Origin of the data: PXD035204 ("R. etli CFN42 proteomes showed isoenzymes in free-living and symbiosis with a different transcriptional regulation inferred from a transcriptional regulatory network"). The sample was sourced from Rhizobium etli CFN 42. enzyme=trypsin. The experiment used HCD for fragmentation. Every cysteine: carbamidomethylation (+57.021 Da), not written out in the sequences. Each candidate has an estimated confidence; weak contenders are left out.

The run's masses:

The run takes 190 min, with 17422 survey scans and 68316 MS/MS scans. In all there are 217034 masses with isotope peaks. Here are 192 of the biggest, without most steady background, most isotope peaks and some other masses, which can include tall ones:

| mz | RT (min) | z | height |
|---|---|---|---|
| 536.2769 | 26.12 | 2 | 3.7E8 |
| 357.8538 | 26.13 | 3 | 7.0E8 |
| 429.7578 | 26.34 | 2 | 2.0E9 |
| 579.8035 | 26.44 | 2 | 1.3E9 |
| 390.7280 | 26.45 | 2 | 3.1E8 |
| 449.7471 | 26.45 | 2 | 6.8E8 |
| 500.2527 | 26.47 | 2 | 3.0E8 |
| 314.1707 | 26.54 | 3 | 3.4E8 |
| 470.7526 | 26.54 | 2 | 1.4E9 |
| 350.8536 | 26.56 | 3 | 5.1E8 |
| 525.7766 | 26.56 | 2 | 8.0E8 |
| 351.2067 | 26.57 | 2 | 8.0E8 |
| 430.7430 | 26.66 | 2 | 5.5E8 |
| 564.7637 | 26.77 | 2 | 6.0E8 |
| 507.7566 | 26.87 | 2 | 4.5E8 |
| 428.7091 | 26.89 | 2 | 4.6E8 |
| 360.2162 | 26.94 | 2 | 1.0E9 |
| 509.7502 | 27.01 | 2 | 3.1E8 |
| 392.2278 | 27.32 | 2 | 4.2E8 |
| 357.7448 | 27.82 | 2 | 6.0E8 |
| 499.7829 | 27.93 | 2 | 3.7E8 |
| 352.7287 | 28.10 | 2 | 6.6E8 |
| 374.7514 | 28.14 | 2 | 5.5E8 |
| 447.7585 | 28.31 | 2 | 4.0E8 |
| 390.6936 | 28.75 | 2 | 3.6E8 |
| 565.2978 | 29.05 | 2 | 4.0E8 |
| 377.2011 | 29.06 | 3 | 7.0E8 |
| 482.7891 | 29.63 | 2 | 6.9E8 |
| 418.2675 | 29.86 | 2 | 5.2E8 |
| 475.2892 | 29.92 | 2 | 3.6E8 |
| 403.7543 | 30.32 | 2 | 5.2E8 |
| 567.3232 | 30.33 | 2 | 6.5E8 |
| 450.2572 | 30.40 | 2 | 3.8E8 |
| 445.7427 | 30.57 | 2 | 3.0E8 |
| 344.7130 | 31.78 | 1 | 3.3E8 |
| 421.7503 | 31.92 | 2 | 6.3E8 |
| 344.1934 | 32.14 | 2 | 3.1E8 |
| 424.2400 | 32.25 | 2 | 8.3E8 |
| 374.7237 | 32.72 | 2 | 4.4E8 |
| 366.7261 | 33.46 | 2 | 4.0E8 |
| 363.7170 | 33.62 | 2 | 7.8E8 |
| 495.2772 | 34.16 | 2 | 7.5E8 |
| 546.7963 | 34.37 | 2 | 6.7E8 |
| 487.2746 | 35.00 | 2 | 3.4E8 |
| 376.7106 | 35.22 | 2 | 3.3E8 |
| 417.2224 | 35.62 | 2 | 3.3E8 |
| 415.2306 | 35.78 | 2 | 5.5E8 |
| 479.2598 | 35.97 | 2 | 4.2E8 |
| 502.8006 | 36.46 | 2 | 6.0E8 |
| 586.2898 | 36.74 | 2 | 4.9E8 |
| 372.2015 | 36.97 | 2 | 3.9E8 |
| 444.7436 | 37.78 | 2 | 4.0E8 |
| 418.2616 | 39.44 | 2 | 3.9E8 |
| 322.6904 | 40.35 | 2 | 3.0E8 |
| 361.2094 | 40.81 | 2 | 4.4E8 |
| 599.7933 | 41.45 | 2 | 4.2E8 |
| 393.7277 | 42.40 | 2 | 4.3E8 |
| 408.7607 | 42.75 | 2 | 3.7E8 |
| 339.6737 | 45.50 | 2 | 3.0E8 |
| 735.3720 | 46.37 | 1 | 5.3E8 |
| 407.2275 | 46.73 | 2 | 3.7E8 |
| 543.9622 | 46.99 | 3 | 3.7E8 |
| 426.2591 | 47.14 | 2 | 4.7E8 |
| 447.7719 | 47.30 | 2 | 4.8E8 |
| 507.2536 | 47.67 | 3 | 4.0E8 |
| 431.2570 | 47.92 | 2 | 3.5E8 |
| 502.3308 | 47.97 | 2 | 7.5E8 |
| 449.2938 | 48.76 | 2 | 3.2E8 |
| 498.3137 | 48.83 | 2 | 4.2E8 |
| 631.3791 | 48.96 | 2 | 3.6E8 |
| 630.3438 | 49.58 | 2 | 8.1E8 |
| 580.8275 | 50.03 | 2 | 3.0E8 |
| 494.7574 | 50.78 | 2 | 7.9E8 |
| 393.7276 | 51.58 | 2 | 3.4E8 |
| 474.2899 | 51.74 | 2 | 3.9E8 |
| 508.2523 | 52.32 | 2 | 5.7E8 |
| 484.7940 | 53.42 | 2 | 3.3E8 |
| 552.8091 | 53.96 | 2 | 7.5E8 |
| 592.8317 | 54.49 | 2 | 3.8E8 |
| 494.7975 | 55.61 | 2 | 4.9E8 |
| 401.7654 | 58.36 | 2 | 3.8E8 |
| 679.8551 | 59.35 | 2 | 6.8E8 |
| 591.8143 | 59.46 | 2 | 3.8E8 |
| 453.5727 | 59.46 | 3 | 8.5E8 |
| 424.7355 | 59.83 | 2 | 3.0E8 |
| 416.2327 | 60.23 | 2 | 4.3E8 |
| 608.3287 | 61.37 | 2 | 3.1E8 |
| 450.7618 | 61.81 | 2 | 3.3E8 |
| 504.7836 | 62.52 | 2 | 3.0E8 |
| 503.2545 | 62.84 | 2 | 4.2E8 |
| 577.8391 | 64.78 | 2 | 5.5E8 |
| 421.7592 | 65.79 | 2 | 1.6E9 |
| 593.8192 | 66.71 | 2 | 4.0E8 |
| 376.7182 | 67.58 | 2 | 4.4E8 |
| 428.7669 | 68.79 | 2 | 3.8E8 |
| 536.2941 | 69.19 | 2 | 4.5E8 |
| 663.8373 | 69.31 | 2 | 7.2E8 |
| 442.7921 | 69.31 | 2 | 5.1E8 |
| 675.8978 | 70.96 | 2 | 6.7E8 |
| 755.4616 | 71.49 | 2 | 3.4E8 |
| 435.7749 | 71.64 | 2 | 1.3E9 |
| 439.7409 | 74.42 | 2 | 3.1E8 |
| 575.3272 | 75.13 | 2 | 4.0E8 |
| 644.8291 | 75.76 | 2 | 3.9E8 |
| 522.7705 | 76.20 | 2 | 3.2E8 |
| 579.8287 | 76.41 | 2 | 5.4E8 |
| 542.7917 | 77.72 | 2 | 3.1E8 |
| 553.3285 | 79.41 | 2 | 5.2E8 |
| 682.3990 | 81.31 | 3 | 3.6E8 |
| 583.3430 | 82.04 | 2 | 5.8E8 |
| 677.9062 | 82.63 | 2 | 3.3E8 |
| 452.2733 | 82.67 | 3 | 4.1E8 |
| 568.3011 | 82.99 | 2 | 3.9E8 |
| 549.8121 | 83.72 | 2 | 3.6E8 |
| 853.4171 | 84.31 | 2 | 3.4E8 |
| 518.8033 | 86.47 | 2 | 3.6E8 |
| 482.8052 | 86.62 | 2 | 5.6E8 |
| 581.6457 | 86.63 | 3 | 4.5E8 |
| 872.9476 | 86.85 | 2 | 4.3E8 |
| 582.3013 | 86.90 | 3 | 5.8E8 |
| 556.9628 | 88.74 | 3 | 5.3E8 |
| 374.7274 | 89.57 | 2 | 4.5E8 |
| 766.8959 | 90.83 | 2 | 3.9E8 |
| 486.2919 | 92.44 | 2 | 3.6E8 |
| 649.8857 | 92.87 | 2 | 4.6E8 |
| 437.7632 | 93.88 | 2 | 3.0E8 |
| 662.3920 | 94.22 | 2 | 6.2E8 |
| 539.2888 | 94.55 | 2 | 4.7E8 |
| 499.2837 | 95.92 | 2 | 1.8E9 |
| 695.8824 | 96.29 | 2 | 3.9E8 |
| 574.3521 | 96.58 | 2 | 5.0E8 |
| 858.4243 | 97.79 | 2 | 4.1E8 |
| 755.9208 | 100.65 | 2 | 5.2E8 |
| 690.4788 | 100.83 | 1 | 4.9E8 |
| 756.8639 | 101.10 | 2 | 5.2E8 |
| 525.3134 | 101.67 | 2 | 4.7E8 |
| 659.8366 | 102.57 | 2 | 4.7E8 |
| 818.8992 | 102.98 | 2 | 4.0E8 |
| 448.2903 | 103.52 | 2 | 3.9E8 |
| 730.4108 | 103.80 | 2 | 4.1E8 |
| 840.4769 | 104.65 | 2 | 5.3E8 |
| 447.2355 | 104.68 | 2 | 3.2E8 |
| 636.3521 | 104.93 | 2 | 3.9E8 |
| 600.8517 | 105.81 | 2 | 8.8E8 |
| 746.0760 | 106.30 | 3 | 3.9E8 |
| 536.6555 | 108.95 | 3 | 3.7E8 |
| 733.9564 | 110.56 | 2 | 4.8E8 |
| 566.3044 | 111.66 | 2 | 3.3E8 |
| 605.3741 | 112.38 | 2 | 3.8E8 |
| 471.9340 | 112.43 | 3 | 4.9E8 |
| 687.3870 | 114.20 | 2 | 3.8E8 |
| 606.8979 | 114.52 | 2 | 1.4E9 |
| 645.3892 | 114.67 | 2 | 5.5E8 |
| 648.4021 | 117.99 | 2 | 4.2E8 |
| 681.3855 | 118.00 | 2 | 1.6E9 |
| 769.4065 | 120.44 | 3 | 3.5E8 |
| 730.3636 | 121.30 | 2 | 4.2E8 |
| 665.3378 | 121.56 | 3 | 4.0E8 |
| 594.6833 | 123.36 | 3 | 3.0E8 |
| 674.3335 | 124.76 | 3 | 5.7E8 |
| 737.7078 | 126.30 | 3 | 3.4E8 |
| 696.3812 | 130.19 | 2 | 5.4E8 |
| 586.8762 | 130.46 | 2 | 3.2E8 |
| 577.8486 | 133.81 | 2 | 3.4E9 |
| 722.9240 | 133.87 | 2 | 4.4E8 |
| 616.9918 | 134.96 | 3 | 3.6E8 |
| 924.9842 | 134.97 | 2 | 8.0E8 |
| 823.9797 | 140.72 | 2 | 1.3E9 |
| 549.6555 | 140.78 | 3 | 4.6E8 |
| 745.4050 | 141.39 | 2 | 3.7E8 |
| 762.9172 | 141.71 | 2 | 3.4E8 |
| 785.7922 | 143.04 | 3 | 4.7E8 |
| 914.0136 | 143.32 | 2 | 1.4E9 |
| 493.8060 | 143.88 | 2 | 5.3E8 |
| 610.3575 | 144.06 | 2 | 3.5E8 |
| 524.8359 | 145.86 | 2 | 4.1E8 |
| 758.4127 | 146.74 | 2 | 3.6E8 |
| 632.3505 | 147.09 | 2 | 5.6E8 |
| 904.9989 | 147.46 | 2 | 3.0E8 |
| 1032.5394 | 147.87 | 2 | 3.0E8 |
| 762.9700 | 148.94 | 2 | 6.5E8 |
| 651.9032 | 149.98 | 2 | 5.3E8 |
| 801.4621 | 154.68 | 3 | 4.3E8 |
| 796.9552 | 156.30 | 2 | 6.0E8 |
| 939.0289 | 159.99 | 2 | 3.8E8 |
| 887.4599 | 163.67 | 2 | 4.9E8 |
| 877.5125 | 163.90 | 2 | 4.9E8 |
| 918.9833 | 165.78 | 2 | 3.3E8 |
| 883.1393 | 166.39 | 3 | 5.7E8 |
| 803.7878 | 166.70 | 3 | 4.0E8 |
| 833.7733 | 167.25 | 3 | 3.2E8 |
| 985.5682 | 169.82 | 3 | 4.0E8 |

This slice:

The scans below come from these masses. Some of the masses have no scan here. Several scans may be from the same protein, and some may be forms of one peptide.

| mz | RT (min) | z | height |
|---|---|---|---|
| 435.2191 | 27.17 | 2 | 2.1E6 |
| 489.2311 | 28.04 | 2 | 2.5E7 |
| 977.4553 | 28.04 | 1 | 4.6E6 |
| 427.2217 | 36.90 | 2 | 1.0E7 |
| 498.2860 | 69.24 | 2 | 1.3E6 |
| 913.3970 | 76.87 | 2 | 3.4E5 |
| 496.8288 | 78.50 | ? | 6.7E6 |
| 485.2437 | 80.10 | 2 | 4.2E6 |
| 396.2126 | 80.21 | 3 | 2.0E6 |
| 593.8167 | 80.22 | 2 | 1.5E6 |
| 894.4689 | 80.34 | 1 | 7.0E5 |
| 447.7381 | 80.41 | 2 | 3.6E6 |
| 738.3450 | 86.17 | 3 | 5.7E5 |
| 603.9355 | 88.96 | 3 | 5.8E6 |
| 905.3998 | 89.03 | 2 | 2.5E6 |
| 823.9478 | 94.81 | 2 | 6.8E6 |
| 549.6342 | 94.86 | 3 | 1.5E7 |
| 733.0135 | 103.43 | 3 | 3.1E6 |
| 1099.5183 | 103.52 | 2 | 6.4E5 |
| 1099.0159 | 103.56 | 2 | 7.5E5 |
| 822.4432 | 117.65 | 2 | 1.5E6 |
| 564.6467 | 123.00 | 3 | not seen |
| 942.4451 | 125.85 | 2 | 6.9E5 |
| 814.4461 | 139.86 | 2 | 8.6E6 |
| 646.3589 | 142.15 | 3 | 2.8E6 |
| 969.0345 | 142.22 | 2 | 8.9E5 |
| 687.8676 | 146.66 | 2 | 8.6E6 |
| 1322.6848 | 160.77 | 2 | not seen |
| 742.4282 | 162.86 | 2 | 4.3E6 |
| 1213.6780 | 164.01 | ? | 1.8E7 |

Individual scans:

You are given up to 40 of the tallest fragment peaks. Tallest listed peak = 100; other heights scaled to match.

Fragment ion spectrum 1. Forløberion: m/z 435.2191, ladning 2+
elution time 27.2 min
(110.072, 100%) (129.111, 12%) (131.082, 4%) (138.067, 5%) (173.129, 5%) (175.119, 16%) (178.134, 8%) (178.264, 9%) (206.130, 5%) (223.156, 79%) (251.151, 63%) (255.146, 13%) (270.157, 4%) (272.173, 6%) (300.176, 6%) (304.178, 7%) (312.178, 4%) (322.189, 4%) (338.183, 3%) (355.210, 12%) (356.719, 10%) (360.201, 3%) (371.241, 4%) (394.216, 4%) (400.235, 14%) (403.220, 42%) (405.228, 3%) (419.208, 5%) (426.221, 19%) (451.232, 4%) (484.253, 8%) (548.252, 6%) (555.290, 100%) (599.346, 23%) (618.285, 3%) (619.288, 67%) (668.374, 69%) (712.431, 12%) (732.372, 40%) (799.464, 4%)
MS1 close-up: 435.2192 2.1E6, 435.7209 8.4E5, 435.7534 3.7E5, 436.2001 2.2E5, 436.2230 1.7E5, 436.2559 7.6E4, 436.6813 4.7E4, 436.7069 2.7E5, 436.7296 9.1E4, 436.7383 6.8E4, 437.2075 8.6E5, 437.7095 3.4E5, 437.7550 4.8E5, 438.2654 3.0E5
Call: HLAEM[+15.9949]PR
How sure: 0.99
Peak assignments:
y1 175.119
y2 272.173
y3 419.208
y4 548.252
y5 619.288
y6 732.372
b2 251.151
b3 322.189
b4 451.232
y2-NH3 255.146
y3-CH4SO 355.210
y4-CH4SO 484.253
y5-CH4SO 555.290
y6-CH4SO 668.374
b3-H2O 304.178
a2 223.156
parent-CH4SO++ 403.220
immonium H 110.072

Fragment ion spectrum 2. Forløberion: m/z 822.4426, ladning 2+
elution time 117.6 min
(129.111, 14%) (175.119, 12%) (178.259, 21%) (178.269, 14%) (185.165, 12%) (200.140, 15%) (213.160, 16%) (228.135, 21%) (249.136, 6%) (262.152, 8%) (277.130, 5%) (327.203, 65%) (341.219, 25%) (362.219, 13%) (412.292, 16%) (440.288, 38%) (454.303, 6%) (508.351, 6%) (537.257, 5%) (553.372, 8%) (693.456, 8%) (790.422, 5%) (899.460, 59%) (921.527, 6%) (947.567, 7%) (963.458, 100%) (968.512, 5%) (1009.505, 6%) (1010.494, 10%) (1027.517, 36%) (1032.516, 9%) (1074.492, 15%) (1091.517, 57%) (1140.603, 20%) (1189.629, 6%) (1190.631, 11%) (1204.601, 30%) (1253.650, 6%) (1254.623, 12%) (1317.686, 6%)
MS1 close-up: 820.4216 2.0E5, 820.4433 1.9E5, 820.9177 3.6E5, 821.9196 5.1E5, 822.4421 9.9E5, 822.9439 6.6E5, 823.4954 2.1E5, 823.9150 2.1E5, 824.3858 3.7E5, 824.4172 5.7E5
Call: VLNLIQPQM[+15.9949]ESLSR
How sure: 0.99
Peak assignments:
y1 175.119
y2 262.152
y8 963.458
y9 1091.517
y10 1204.601
y11 1317.686
b2 213.160
b3 327.203
b4 440.288
b5 553.372
y8-CH4SO 899.460
y9-CH4SO 1027.517
y9-NH3 1074.492
y9-H2O++ 537.257
y10-CH4SO 1140.603
a2 185.165
a4 412.292
internal LN-CO 200.140
internal LN 228.135
internal LNL 341.219
internal LNLI 454.303

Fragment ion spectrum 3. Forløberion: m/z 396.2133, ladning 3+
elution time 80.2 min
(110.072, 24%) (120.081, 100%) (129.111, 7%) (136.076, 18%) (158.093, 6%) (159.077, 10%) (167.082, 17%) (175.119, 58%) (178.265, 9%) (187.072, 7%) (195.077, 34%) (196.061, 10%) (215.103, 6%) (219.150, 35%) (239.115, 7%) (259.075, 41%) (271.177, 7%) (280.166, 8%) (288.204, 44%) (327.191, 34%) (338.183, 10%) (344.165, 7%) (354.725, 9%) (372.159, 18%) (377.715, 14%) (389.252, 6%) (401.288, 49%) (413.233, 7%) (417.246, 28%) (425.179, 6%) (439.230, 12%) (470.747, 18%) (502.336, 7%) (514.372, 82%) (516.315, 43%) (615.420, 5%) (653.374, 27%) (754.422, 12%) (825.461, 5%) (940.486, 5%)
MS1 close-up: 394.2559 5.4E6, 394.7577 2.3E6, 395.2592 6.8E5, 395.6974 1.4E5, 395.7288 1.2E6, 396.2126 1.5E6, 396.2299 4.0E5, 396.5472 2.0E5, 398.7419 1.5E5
Call: FVDATHVLER
How sure: 0.90
Lower-ranked matches: FVDATHVELR 0.05
Two adjacent residues could be the other way round.
Peak assignments, assuming the first:
y1 175.119
y3 417.246
y4 516.315
y5 653.374
y5++ 327.191
y6 754.422
y6++ 377.715
y7 825.461
y7++ 413.233
y8 940.486
y8++ 470.747
y1-NH3 158.093
b3-H2O 344.165
a2 219.150
internal DA-CO 159.077
internal DA 187.072
internal VD 215.103
internal TH 239.115
internal THV 338.183
internal DATH 425.179
immonium H 110.072
immonium F 120.081

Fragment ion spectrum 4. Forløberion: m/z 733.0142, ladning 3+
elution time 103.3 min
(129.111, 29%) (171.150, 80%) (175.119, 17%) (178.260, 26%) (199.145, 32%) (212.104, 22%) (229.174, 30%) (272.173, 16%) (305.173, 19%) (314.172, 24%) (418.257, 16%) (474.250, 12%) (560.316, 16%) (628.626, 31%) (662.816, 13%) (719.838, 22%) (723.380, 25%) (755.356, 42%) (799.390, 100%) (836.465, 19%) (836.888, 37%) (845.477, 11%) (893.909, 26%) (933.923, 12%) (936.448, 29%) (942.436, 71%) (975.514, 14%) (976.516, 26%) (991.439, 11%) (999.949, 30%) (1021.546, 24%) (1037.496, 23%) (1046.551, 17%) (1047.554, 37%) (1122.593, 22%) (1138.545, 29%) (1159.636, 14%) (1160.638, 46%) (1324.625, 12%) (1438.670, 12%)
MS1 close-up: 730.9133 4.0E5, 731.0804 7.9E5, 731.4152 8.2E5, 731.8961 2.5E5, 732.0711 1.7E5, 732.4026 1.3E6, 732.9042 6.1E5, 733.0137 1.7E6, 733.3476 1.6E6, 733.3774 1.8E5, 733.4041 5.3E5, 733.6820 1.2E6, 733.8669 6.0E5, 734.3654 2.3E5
Call: VVDPNYANWTTHPNNPMAR
How sure: 0.99
Peak assignments:
y1 175.119
y4 474.250
y7 799.390
y8 936.448
y9 1037.496
y10 1138.545
y11 1324.625
y11++ 662.816
y12 1438.670
y12++ 719.838
y13++ 755.356
y14++ 836.888
y15++ 893.909
y16++ 942.436
y16+++ 628.626
y17++ 999.949
b2 199.145
b3 314.172
y16-NH3++ 933.923
y17-NH3++ 991.439
a2 171.150
internal PN 212.104

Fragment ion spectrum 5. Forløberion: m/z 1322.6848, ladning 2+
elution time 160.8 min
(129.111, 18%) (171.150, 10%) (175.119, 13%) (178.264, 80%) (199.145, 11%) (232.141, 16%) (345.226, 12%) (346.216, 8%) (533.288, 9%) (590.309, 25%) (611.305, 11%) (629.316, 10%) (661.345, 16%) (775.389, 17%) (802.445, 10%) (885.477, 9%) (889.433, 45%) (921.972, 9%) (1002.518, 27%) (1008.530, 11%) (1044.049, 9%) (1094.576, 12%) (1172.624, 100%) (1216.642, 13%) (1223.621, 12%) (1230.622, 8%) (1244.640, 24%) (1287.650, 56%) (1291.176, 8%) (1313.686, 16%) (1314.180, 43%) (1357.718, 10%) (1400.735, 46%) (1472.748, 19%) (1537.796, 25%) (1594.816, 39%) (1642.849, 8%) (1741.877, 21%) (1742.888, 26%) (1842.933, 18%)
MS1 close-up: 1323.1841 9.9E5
Call: no peptide assigned

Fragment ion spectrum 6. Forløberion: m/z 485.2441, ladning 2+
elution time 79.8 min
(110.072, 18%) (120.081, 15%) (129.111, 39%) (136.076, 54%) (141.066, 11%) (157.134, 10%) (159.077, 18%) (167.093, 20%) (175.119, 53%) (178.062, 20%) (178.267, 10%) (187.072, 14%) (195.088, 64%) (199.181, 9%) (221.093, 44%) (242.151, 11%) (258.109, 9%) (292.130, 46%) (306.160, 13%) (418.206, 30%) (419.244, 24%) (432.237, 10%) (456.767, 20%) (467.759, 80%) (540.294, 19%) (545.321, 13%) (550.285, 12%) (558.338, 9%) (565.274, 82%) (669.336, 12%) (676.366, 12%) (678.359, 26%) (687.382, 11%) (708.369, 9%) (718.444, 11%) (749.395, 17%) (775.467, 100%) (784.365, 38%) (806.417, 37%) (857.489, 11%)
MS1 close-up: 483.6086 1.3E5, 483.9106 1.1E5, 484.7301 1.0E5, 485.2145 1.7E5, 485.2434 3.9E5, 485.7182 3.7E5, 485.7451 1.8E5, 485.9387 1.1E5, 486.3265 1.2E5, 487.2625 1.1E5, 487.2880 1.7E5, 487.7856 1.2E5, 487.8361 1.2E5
Call: YGAIFGADR
How sure: 0.99
Peak assignments:
y1 175.119
y4 418.206
y5 565.274
y6 678.359
y7 749.395
y8 806.417
b2 221.093
b3 292.130
internal GAI 242.151
immonium F 120.081
immonium Y 136.076

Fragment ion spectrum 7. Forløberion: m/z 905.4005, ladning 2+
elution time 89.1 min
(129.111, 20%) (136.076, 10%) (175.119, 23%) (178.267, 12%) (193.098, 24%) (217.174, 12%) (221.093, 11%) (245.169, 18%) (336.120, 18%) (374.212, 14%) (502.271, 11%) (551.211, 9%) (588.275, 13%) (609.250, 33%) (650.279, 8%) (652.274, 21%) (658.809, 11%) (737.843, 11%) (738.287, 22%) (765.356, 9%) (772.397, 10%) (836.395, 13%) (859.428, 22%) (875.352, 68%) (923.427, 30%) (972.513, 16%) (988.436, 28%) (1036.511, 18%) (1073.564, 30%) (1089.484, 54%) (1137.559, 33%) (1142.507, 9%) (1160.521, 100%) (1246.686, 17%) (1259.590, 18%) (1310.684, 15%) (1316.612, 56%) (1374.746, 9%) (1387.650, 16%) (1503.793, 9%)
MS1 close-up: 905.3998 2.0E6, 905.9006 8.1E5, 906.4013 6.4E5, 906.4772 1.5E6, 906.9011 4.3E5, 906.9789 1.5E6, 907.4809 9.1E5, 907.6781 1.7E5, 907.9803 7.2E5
Call: GYDSAGVATIHEGMMDR
How sure: 0.99
Peak assignments:
y1 175.119
y5 609.250
y6 738.287
y7 875.352
y8 988.436
y9 1089.484
y10 1160.521
y11 1259.590
y12 1316.612
y12++ 658.809
y13 1387.650
y14++ 737.843
b2 221.093
b3 336.120
b6 551.211
b7 650.279
y10-H2O 1142.507
a2 193.098
immonium Y 136.076

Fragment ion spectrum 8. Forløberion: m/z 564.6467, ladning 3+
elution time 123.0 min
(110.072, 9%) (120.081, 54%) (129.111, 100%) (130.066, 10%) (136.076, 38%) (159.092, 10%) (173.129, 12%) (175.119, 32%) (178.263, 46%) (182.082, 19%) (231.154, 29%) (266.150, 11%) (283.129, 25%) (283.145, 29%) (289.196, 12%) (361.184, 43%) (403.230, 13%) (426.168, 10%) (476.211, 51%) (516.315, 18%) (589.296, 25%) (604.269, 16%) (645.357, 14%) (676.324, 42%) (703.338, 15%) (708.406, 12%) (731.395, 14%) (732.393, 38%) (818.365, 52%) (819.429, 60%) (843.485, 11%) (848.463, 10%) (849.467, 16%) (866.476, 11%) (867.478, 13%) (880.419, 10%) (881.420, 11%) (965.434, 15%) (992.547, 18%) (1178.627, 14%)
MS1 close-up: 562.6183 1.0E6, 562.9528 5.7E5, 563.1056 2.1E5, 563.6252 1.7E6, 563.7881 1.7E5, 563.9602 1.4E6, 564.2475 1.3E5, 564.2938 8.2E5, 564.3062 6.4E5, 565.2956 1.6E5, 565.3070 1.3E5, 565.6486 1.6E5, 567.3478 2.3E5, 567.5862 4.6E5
Call: no peptide assigned
Several fragments fit a peptide of similar m/z: SVLHSLATGFSLDGER (3+, m/z 563.63): y1 175.119, y3 361.184, y4 476.211, y5 589.296, y6 676.324, b7 708.406, b9 866.476, y8 880.419

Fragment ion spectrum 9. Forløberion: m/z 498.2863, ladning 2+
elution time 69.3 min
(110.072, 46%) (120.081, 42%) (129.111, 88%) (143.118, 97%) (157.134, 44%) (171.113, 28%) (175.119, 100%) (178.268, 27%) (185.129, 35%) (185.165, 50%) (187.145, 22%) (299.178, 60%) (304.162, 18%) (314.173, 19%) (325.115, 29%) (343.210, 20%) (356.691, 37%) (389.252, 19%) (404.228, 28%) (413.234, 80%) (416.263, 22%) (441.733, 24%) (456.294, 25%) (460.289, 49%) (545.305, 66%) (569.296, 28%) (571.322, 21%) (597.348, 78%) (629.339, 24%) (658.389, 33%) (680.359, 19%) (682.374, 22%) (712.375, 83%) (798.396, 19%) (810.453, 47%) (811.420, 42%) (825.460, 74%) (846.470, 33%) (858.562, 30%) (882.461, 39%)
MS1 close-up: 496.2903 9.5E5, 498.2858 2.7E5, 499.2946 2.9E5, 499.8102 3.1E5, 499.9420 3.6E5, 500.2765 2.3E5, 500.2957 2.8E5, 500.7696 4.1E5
Call: GILDHATIR
How sure: 0.99
Peak assignments:
y1 175.119
y3 389.252
y4 460.289
y5 597.348
y5++ 299.178
y6 712.375
y6++ 356.691
y7 825.460
y7++ 413.234
b2 171.113
b6++ 304.162
y7-H2O++ 404.228
a2 143.118
immonium H 110.072

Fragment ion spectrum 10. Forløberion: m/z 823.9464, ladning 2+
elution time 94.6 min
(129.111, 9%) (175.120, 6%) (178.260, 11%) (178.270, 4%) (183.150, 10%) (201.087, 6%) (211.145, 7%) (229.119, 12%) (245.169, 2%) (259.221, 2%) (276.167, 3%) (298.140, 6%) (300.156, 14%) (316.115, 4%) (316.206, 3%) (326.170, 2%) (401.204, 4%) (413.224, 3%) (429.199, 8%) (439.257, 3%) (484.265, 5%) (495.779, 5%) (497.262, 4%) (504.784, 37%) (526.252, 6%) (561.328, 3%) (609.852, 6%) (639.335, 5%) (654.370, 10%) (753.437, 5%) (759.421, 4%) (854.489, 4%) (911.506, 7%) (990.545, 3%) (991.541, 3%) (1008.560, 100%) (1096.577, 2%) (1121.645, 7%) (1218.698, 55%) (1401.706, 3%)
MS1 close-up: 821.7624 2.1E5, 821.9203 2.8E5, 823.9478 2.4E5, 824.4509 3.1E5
Call: LDAEPLPGTVGIAHTR
How sure: 0.99
Peak assignments:
y1 175.120
y2 276.167
y3 413.224
y4 484.265
y6 654.370
y7 753.437
y8 854.489
y9 911.506
y10 1008.560
y10++ 504.784
y11 1121.645
y11++ 561.328
y12 1218.698
y12++ 609.852
b2 229.119
b3 300.156
b4 429.199
b5 526.252
b6 639.335
y10-H2O 990.545
y10-NH3 991.541
y10-H2O++ 495.779
a4 401.204
internal PL-CO 183.150
internal AE 201.087
internal PL 211.145
internal AEP 298.140
internal DAE 316.115

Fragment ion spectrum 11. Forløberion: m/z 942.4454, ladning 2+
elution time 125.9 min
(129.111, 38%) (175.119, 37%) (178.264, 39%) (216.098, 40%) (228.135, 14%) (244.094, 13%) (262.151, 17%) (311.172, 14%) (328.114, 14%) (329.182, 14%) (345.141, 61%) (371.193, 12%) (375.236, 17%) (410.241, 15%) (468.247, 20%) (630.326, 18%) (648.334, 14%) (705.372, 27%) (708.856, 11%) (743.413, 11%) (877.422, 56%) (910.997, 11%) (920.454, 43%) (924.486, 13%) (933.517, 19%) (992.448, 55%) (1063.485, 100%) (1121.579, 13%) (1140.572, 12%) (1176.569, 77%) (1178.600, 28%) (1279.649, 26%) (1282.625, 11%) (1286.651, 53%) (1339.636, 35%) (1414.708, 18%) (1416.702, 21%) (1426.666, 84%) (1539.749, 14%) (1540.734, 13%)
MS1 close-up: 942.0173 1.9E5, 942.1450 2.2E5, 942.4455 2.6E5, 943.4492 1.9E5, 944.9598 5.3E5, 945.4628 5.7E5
Call: TNEISYLADGDCAVISR
How sure: 0.99
Peak assignments:
y1 175.119
y2 262.151
y3 375.236
y6 705.372
y8 877.422
y9 992.448
y10 1063.485
y11 1176.569
y12 1339.636
y13 1426.666
y14 1539.749
b2 216.098
b3 345.141
b3-NH3 328.114
internal NE 244.094

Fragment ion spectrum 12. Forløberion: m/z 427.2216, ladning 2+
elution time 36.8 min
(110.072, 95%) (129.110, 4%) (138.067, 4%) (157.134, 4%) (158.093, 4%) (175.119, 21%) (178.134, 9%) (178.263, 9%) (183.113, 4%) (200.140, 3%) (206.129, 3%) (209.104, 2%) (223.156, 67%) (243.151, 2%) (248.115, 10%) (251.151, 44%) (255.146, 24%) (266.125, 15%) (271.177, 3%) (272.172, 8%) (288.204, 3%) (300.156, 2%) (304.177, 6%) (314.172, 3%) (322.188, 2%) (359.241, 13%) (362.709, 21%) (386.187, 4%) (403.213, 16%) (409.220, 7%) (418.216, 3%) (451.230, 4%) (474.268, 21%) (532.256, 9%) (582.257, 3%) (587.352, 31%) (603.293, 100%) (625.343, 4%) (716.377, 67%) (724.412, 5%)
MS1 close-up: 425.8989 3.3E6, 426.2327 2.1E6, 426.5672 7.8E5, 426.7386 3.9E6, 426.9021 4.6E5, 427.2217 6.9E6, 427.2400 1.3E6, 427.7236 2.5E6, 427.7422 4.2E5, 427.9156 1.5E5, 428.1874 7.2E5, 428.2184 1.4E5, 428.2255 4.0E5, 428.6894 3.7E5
Compared with scan 1, the neutral mass is about 16.00 Da lighter. Recurring here: that scan's b2, b3, b4, y1 and y2. Moved by the same mass: scan 1's y3 to 403.213, y4 to 532.256, y5 to 603.293, y6 to 716.377.
Call: HLAEMPR
How sure: 0.99
Peak assignments:
y1 175.119
y2 272.172
y3 403.213
y4 532.256
y5 603.293
y6 716.377
b2 251.151
b3 322.188
b4 451.230
y1-NH3 158.093
y2-NH3 255.146
y3-NH3 386.187
b3-H2O 304.177
a2 223.156
parent-H2O++ 418.216
internal LAE 314.172
immonium H 110.072

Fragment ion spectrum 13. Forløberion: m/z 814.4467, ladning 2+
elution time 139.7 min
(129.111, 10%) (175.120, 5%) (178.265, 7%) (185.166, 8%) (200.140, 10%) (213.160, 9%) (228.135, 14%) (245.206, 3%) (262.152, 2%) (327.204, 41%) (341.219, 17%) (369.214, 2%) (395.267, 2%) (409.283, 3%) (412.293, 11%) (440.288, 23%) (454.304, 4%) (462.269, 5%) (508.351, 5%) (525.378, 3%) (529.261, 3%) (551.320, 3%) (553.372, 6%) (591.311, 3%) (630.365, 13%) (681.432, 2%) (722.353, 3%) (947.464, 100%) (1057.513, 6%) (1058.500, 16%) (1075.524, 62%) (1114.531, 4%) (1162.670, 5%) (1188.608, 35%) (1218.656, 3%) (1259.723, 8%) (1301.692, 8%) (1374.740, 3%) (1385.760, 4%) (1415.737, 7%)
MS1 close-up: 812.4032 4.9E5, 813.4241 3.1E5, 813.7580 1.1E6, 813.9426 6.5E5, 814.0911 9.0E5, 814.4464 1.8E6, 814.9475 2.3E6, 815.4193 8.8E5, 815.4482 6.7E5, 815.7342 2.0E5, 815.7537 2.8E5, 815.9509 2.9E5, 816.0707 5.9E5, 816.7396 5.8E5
Compared with scan 2, this peptide measures about 15.99 Da lighter. The peaks in common include scan 2's b2, b3, b4, b5, y1 and y2. Shifted by that mass: that scan's y8 to 947.464, y9 to 1075.524, y10 to 1188.608, y11 to 1301.692.
Call: VLNLIQPQMESLSR
How sure: 0.99
Peak assignments:
y1 175.120
y2 262.152
y4 462.269
y5 591.311
y6 722.353
y8 947.464
y9 1075.524
y10 1188.608
y11 1301.692
y12 1415.737
b2 213.160
b3 327.204
b4 440.288
b5 553.372
b6 681.432
y9-H2O 1057.513
y9-NH3 1058.500
y9-H2O++ 529.261
a2 185.166
a4 412.293
a5 525.378
internal LN-CO 200.140
internal LN 228.135
internal LNL 341.219
internal LNLI 454.304

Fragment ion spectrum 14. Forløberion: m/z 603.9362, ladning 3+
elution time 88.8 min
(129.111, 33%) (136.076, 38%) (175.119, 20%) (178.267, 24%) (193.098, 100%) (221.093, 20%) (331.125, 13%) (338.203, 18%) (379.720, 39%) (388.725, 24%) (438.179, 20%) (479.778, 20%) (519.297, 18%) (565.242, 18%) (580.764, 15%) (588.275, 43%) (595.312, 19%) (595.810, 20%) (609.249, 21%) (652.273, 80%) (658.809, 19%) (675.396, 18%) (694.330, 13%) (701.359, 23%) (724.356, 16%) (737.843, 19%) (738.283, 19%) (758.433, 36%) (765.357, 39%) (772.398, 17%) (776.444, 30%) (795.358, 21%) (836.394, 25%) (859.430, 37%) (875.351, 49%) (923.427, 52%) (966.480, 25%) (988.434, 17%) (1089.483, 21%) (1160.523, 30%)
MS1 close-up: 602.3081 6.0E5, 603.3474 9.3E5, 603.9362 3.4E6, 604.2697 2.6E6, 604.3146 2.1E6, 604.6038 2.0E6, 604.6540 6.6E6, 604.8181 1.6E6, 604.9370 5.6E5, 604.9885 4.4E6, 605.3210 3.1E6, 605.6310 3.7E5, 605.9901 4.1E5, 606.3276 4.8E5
Same neutral mass as scan 7, in a different charge state and at about the same time. Shared peaks include that scan's y1, y5, y7, y8, y9, y10, y12++ and y14++.
Call: GYDSAGVATIHEGMMDR
How sure: 0.99
Peak assignments:
y1 175.119
y5 609.249
y7 875.351
y7++ 438.179
y8 988.434
y9 1089.483
y10 1160.523
y10++ 580.764
y12++ 658.809
y13++ 694.330
y14++ 737.843
y15++ 795.358
b2 221.093
a2 193.098
internal DSAG 331.125
immonium Y 136.076

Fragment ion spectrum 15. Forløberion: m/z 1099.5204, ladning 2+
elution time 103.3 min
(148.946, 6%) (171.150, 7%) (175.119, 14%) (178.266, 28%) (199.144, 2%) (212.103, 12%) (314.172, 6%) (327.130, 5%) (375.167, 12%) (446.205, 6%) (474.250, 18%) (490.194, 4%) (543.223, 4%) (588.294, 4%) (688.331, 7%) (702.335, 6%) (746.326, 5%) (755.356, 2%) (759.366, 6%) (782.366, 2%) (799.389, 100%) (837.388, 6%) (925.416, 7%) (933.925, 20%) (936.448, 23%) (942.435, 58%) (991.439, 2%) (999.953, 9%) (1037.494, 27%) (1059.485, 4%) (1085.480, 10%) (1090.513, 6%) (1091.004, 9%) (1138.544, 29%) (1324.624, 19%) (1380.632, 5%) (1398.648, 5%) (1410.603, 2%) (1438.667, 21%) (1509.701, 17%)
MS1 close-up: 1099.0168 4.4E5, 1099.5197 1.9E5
Call: VVDPNYANWTTHPNNPMAR selected as M+1
How sure: 0.99
Peak assignments:
y1 175.119
y4 474.250
y5 588.294
y6 702.335
y7 799.389
y8 936.448
y9 1037.494
y10 1138.544
y11 1324.624
y12 1438.667
y13 1509.701
y13++ 755.356
y16++ 942.435
y17++ 999.953
b2 199.144
b3 314.172
b6 688.331
b7 759.366
b9 1059.485
b12 1398.648
y7-NH3 782.366
y16-NH3++ 933.925
y17-NH3++ 991.439
b12-H2O 1380.632
a2 171.150
parent-NH3++ 1090.513
internal PN 212.103
internal DPN 327.130
internal PNY 375.167
internal PNYA 446.205
internal DPNY 490.194
internal PNYANW 746.326

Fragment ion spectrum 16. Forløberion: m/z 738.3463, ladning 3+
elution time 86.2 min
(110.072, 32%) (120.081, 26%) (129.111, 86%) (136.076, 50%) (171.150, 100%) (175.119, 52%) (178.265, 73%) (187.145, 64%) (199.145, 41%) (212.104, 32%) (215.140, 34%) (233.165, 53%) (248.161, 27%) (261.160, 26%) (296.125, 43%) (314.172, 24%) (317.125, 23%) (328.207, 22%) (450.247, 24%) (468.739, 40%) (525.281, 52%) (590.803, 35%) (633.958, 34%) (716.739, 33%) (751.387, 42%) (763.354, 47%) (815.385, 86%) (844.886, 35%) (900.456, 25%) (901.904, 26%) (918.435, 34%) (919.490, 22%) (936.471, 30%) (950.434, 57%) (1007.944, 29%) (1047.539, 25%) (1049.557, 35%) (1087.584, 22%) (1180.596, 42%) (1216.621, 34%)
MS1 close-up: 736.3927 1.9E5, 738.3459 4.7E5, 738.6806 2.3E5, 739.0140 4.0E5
Relative to scan 4, the neutral mass is about 16.00 Da heavier. Shared peaks include scan 4's b2, b3 and y1. Moved by the same mass, divided by the ion's charge: that scan's y7 to 815.385, y13++ to 763.354, y14++ to 844.886, y15++ to 901.904, y16++ to 950.434.
Call: VVDPNYANWTTHPNNPM[+15.9949]AR
How sure: 0.90
Peak assignments:
y1 175.119
y7 815.385
y13++ 763.354
y14++ 844.886
y15++ 901.904
y16++ 950.434
y16+++ 633.958
y17++ 1007.944
b2 199.145
b3 314.172
y7-CH4SO 751.387
y16-CH4SO++ 918.435
a2 171.150
immonium H 110.072
immonium Y 136.076

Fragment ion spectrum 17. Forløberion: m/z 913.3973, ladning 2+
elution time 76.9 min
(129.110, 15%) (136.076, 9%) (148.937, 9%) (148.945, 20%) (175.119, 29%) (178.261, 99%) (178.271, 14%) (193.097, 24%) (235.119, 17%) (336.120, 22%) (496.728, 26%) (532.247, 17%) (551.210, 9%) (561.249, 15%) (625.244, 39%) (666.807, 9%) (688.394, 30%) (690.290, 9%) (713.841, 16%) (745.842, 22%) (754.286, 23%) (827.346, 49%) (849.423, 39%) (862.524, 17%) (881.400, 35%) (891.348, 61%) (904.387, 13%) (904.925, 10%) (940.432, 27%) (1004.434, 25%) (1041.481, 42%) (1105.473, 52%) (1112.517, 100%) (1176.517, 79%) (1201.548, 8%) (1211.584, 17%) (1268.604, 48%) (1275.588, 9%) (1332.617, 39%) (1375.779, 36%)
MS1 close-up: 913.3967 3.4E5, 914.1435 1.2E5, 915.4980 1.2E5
Relative to scan 14, this peptide measures about 15.99 Da heavier. Recurring here: scan 14's y1. Moved by the same mass: that scan's y5 to 625.244, y7 to 891.348, y8 to 1004.434, y9 to 1105.473, y10 to 1176.517.
Call: GYDSAGVATIHEGMM[+15.9949]DR
How sure: 0.60
Lower-ranked matches: GYDSAGVATIHEGM[+15.9949]MDR 0.40
The doubt is over which residue is modified.
Peak assignments, assuming the first:
y1 175.119
y5 625.244
y6 754.286
y7 891.348
y8 1004.434
y9 1105.473
y10 1176.517
y11 1275.588
y12 1332.617
y12++ 666.807
y14++ 745.842
b3 336.120
b6 551.210
b12 1201.548
y5-CH4SO 561.249
y6-CH4SO 690.290
y7-CH4SO 827.346
y8-CH4SO 940.432
y9-CH4SO 1041.481
y10-CH4SO 1112.517
y11-CH4SO 1211.584
y12-CH4SO 1268.604
y14-CH4SO++ 713.841
a2 193.097
parent-CH4SO++ 881.400
parent-H2O++ 904.387
immonium Y 136.076

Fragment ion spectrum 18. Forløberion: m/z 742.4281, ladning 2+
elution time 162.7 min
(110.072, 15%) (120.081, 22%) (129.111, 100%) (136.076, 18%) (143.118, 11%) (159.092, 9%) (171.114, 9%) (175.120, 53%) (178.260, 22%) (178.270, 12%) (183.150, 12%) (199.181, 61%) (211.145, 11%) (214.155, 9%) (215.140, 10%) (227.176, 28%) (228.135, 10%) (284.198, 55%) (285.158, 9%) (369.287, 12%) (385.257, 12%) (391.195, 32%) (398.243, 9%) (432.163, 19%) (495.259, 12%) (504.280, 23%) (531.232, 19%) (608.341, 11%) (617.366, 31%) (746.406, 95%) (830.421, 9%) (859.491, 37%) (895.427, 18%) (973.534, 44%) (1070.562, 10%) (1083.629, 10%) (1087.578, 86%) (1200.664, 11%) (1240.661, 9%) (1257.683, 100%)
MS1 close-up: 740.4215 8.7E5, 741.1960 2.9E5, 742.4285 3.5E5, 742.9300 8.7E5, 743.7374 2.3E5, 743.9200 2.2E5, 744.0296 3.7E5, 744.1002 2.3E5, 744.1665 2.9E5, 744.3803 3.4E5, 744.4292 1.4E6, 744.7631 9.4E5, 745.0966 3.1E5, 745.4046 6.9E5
Call: LLGLNNIELITDR
How sure: 0.99
Peak assignments:
y1 175.120
y3 391.195
y4 504.280
y5 617.366
y6 746.406
y7 859.491
y8 973.534
y9 1087.578
y10 1200.664
y11 1257.683
b2 227.176
b3 284.198
y11-NH3 1240.661
b6-NH3 608.341
a2 199.181
internal LG-CO 143.118
internal LG 171.114
internal IT 215.140
internal LN 228.135
internal GLN 285.158
internal LGLN 398.243

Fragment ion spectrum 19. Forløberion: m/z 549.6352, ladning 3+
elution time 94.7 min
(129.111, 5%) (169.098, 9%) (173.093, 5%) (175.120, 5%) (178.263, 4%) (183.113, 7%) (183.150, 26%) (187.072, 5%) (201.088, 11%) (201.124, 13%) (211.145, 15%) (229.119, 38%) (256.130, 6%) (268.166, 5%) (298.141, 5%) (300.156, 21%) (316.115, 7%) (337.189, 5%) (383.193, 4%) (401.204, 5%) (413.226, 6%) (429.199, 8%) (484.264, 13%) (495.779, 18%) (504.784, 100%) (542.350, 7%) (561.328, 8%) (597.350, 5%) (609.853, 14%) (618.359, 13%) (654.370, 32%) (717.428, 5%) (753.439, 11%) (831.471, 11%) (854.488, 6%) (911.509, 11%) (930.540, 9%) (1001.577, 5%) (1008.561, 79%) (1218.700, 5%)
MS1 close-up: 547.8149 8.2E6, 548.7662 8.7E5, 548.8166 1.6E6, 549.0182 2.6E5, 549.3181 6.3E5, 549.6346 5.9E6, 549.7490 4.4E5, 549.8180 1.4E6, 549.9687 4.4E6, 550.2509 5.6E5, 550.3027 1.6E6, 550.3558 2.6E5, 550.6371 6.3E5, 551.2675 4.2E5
The same neutral mass as scan 10, in a different charge state and at about the same time. Recurring here: scan 10's y7, y8, y9, y10, y10++, y11++, y12 and y12++.
Call: LDAEPLPGTVGIAHTR
How sure: 0.99
Peak assignments:
y1 175.120
y3 413.226
y4 484.264
y5 597.350
y6 654.370
y7 753.439
y8 854.488
y9 911.509
y10 1008.561
y10++ 504.784
y11++ 561.328
y12 1218.700
y12++ 609.853
b2 229.119
b3 300.156
b4 429.199
y10-H2O++ 495.779
a2 201.124
a4 401.204
internal AE-CO 173.093
internal PL-CO 183.150
internal DA 187.072
internal AE 201.088
internal PL 211.145
internal PGT 256.130
internal LPG 268.166
internal AEP 298.141
internal DAE 316.115

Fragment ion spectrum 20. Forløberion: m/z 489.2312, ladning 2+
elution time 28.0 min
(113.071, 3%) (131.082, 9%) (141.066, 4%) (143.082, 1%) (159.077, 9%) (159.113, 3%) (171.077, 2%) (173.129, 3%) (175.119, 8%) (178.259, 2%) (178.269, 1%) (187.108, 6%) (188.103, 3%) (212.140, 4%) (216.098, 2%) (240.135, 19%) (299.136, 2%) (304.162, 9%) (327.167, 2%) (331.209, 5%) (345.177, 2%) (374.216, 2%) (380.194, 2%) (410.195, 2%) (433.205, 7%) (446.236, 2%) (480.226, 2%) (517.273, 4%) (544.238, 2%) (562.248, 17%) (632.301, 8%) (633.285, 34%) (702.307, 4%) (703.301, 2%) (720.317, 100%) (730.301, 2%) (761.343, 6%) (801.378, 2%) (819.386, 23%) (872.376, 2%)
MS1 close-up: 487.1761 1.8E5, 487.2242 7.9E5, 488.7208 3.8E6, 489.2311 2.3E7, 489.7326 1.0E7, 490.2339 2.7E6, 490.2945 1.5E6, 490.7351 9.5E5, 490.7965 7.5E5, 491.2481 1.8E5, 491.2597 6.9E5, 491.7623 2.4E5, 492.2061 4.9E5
Call: GTVSAEEER
How sure: 0.99
Peak assignments:
y1 175.119
y2 304.162
y3 433.205
y4 562.248
y5 633.285
y6 720.317
y7 819.386
y7++ 410.195
b2 159.077
b4 345.177
y4-H2O 544.238
y6-H2O 702.307
y7-H2O 801.378
b2-H2O 141.066
b3-H2O 240.135
b4-H2O 327.167
a2 131.082
parent-H2O++ 480.226
internal VS-CO 159.113
internal VS 187.108
Likely interfering peptide: NTEDADVGR (2+, m/z 488.72): b2 216.098, y3 331.209, y4 446.236, y5 517.273, y6 632.301, y7 761.343

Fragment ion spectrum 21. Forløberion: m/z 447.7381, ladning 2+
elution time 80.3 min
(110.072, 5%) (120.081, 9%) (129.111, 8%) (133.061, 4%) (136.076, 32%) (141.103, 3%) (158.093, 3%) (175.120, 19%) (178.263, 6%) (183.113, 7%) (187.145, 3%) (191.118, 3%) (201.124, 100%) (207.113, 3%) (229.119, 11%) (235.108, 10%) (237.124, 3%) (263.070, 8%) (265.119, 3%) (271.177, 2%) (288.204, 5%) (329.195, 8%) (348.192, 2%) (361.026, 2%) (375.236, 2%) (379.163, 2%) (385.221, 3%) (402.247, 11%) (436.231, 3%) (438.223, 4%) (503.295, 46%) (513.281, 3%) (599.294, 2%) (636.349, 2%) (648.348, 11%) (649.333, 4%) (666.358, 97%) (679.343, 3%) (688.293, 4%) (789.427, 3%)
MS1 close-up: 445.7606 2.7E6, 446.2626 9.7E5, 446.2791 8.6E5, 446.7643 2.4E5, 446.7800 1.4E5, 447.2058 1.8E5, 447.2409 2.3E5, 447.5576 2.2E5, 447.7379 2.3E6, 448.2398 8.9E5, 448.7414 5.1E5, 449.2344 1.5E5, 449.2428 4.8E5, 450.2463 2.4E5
Call: DLYTNLR
How sure: 0.99
Peak assignments:
y1 175.120
y2 288.204
y3 402.247
y4 503.295
y5 666.358
b2 229.119
y1-NH3 158.093
y2-NH3 271.177
y3-NH3 385.221
y5-H2O 648.348
y5-NH3 649.333
a2 201.124
internal YT-CO 237.124
internal YT 265.119
internal YTN 379.163
immonium Y 136.076

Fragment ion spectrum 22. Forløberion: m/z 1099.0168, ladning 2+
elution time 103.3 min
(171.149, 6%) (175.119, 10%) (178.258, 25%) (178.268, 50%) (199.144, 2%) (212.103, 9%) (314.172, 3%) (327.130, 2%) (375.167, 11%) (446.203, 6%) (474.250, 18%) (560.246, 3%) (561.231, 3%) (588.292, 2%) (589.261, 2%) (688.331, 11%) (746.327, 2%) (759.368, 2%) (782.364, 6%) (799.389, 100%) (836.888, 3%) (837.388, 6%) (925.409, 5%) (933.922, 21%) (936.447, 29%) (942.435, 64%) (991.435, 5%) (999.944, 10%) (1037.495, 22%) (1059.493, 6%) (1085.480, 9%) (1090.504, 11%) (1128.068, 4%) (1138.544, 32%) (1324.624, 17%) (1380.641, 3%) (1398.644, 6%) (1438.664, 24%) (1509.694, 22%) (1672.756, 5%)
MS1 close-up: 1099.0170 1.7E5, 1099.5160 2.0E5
The same neutral mass as scan 4, at another charge and at about the same time. The peaks in common include that scan's y8, y9, y10, y11, y12, y14++, y16++ and y17++.
Call: VVDPNYANWTTHPNNPMAR
How sure: 0.99
Peak assignments:
y1 175.119
y4 474.250
y5 588.292
y7 799.389
y8 936.447
y9 1037.495
y10 1138.544
y11 1324.624
y12 1438.664
y13 1509.694
y14 1672.756
y14++ 836.888
y16++ 942.435
y17++ 999.944
b2 199.144
b3 314.172
b6 688.331
b7 759.368
b9 1059.493
b12 1398.644
y7-NH3 782.364
y16-NH3++ 933.922
y17-NH3++ 991.435
b12-H2O 1380.641
a2 171.149
parent-NH3++ 1090.504
internal PN 212.103
internal DPN 327.130
internal PNY 375.167
internal PNYA 446.203
internal PNYAN 560.246
internal PNYANW 746.327

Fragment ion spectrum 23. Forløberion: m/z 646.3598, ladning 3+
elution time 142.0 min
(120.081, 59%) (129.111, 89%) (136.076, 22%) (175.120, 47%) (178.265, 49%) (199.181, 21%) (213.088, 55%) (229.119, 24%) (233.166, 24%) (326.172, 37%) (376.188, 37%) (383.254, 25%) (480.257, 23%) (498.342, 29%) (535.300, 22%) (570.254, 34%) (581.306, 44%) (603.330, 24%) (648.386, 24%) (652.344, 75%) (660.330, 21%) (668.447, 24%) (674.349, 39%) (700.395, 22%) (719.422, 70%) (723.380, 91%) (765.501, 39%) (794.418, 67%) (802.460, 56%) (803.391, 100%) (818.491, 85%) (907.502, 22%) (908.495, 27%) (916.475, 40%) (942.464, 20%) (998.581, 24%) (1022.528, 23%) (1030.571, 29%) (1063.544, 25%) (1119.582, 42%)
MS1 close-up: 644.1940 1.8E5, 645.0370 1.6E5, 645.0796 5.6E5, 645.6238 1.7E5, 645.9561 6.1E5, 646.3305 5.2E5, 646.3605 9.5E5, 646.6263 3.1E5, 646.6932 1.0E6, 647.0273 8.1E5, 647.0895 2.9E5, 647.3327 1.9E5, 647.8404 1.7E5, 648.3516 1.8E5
Call: VNHIAIAVPDLAAATAAYR
How sure: 0.99
Peak assignments:
y1 175.120
y4 480.257
y5 581.306
y6 652.344
y7 723.380
y8 794.418
y9 907.502
y10 1022.528
y11 1119.582
b5 535.300
b6 648.386
b7 719.422
b8 818.491
b10 1030.571
internal PD 213.088
internal PDL 326.172
immonium Y 136.076
Likely interfering peptide: LDFIELDEAAR (2+, m/z 646.33): b2 229.119, b3 376.188, y6 674.349, y7 803.391, y8 916.475, y9 1063.544

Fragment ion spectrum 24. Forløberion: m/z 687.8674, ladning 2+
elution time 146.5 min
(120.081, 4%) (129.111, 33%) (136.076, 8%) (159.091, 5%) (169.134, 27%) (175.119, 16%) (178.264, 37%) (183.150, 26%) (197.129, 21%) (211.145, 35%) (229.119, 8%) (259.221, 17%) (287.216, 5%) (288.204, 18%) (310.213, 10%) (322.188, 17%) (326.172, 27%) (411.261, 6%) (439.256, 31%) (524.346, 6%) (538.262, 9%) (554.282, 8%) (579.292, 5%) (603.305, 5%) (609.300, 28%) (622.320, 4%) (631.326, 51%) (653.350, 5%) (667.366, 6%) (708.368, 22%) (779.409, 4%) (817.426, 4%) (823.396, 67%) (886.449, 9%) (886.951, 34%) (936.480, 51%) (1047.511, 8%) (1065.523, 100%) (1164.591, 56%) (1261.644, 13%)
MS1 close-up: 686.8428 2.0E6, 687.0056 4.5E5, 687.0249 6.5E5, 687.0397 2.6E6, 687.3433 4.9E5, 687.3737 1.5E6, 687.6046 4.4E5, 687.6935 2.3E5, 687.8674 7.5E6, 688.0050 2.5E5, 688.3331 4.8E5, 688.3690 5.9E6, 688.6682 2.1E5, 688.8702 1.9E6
Call: LPVEIDVASEFR
How sure: 0.99
Peak assignments:
y1 175.119
y2 322.188
y4 538.262
y5 609.300
y6 708.368
y7 823.396
y8 936.480
y9 1065.523
y10 1164.591
y11 1261.644
y11++ 631.326
b2 211.145
b3 310.213
b4 439.256
b6 667.366
y9-H2O 1047.511
y11-H2O++ 622.320
a2 183.150
a4 411.261
internal PV-CO 169.134
internal PV 197.129
internal VE 229.119
internal PVE 326.172
internal PVEID 554.282
internal PVEIDV 653.350
immonium F 120.081

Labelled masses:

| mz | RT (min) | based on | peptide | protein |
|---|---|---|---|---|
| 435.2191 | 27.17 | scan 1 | HLAEM[+15.9949]PR | glmS1 |
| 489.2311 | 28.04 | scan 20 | GTVSAEEER | glmS1 |
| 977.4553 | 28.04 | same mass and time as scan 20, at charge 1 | GTVSAEEER | glmS1 |
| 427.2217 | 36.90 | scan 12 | HLAEMPR | glmS1 |
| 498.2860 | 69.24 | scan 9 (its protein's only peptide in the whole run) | GILDHATIR | dapAch4 (rests on one peptide) |
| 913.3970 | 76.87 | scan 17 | GYDSAGVATIHEGMM[+15.9949]DR (site uncertain) | glmS1 |
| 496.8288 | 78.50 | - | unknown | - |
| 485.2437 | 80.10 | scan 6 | YGAIFGADR | dihydrouracil dehydrogenase (NAD(+)) (Q2K544) |
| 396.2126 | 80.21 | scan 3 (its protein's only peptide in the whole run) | FVDATHVLER | Probable proline dipeptidase protein, M24 family (Q2JYS7) (rests on one peptide) |
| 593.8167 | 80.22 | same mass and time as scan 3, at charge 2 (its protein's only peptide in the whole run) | FVDATHVLER | Probable proline dipeptidase protein, M24 family (Q2JYS7) (rests on one peptide) |
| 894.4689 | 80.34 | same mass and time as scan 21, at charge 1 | DLYTNLR | dihydrouracil dehydrogenase (NAD(+)) (Q2K544) |
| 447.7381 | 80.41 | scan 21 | DLYTNLR | dihydrouracil dehydrogenase (NAD(+)) (Q2K544) |
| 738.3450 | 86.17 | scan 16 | VVDPNYANWTTHPNNPM[+15.9949]AR | dihydrouracil dehydrogenase (NAD(+)) (Q2K544) |
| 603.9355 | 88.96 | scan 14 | GYDSAGVATIHEGMMDR | glmS1 |
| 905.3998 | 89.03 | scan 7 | GYDSAGVATIHEGMMDR | glmS1 |
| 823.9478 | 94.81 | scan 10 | LDAEPLPGTVGIAHTR | glmS1 |
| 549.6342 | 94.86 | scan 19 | LDAEPLPGTVGIAHTR | glmS1 |
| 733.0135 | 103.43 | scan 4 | VVDPNYANWTTHPNNPMAR | dihydrouracil dehydrogenase (NAD(+)) (Q2K544) |
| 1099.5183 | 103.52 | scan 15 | VVDPNYANWTTHPNNPMAR selected as M+1 | dihydrouracil dehydrogenase (NAD(+)) (Q2K544) |
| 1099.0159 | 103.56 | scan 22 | VVDPNYANWTTHPNNPMAR | dihydrouracil dehydrogenase (NAD(+)) (Q2K544) |
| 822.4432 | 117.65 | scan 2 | VLNLIQPQM[+15.9949]ESLSR | glmS1 |
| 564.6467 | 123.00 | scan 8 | unknown | - |
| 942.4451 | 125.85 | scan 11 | TNEISYLADGDCAVISR | glmS1 |
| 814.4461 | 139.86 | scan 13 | VLNLIQPQMESLSR | glmS1 |
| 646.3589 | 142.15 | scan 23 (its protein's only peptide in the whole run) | VNHIAIAVPDLAAATAAYR | methylmalonyl-CoA epimerase (Q2K9R6) (rests on one peptide) |
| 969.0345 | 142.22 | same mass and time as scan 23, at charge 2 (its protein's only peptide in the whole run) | VNHIAIAVPDLAAATAAYR | methylmalonyl-CoA epimerase (Q2K9R6) (rests on one peptide) |
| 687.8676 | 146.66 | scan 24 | LPVEIDVASEFR | glmS1 |
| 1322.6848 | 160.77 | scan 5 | unknown | - |
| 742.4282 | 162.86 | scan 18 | LLGLNNIELITDR | dihydrouracil dehydrogenase (NAD(+)) (Q2K544) |
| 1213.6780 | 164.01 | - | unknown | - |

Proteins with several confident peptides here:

- Scans 1, 2, 7, 10, 11, 12, 13, 14, 17, 19, 20 and 24: 7 peptides of Glutamine--fructose-6-phosphate aminotransferase [isomerizing] (glmS1, Q2K8G1). These scans cover residues 28-44, 58-73, 200-216, 318-329, 421-429, 434-440 and 445-458 of its 608 residues.
- Scans 4, 6, 15, 16, 18, 21 and 22: 4 peptides of dihydrouracil dehydrogenase (NAD(+)) (RHE_CH03278, Q2K544). These scans cover residues 62-70, 72-91 and 415-433 of its 437 residues.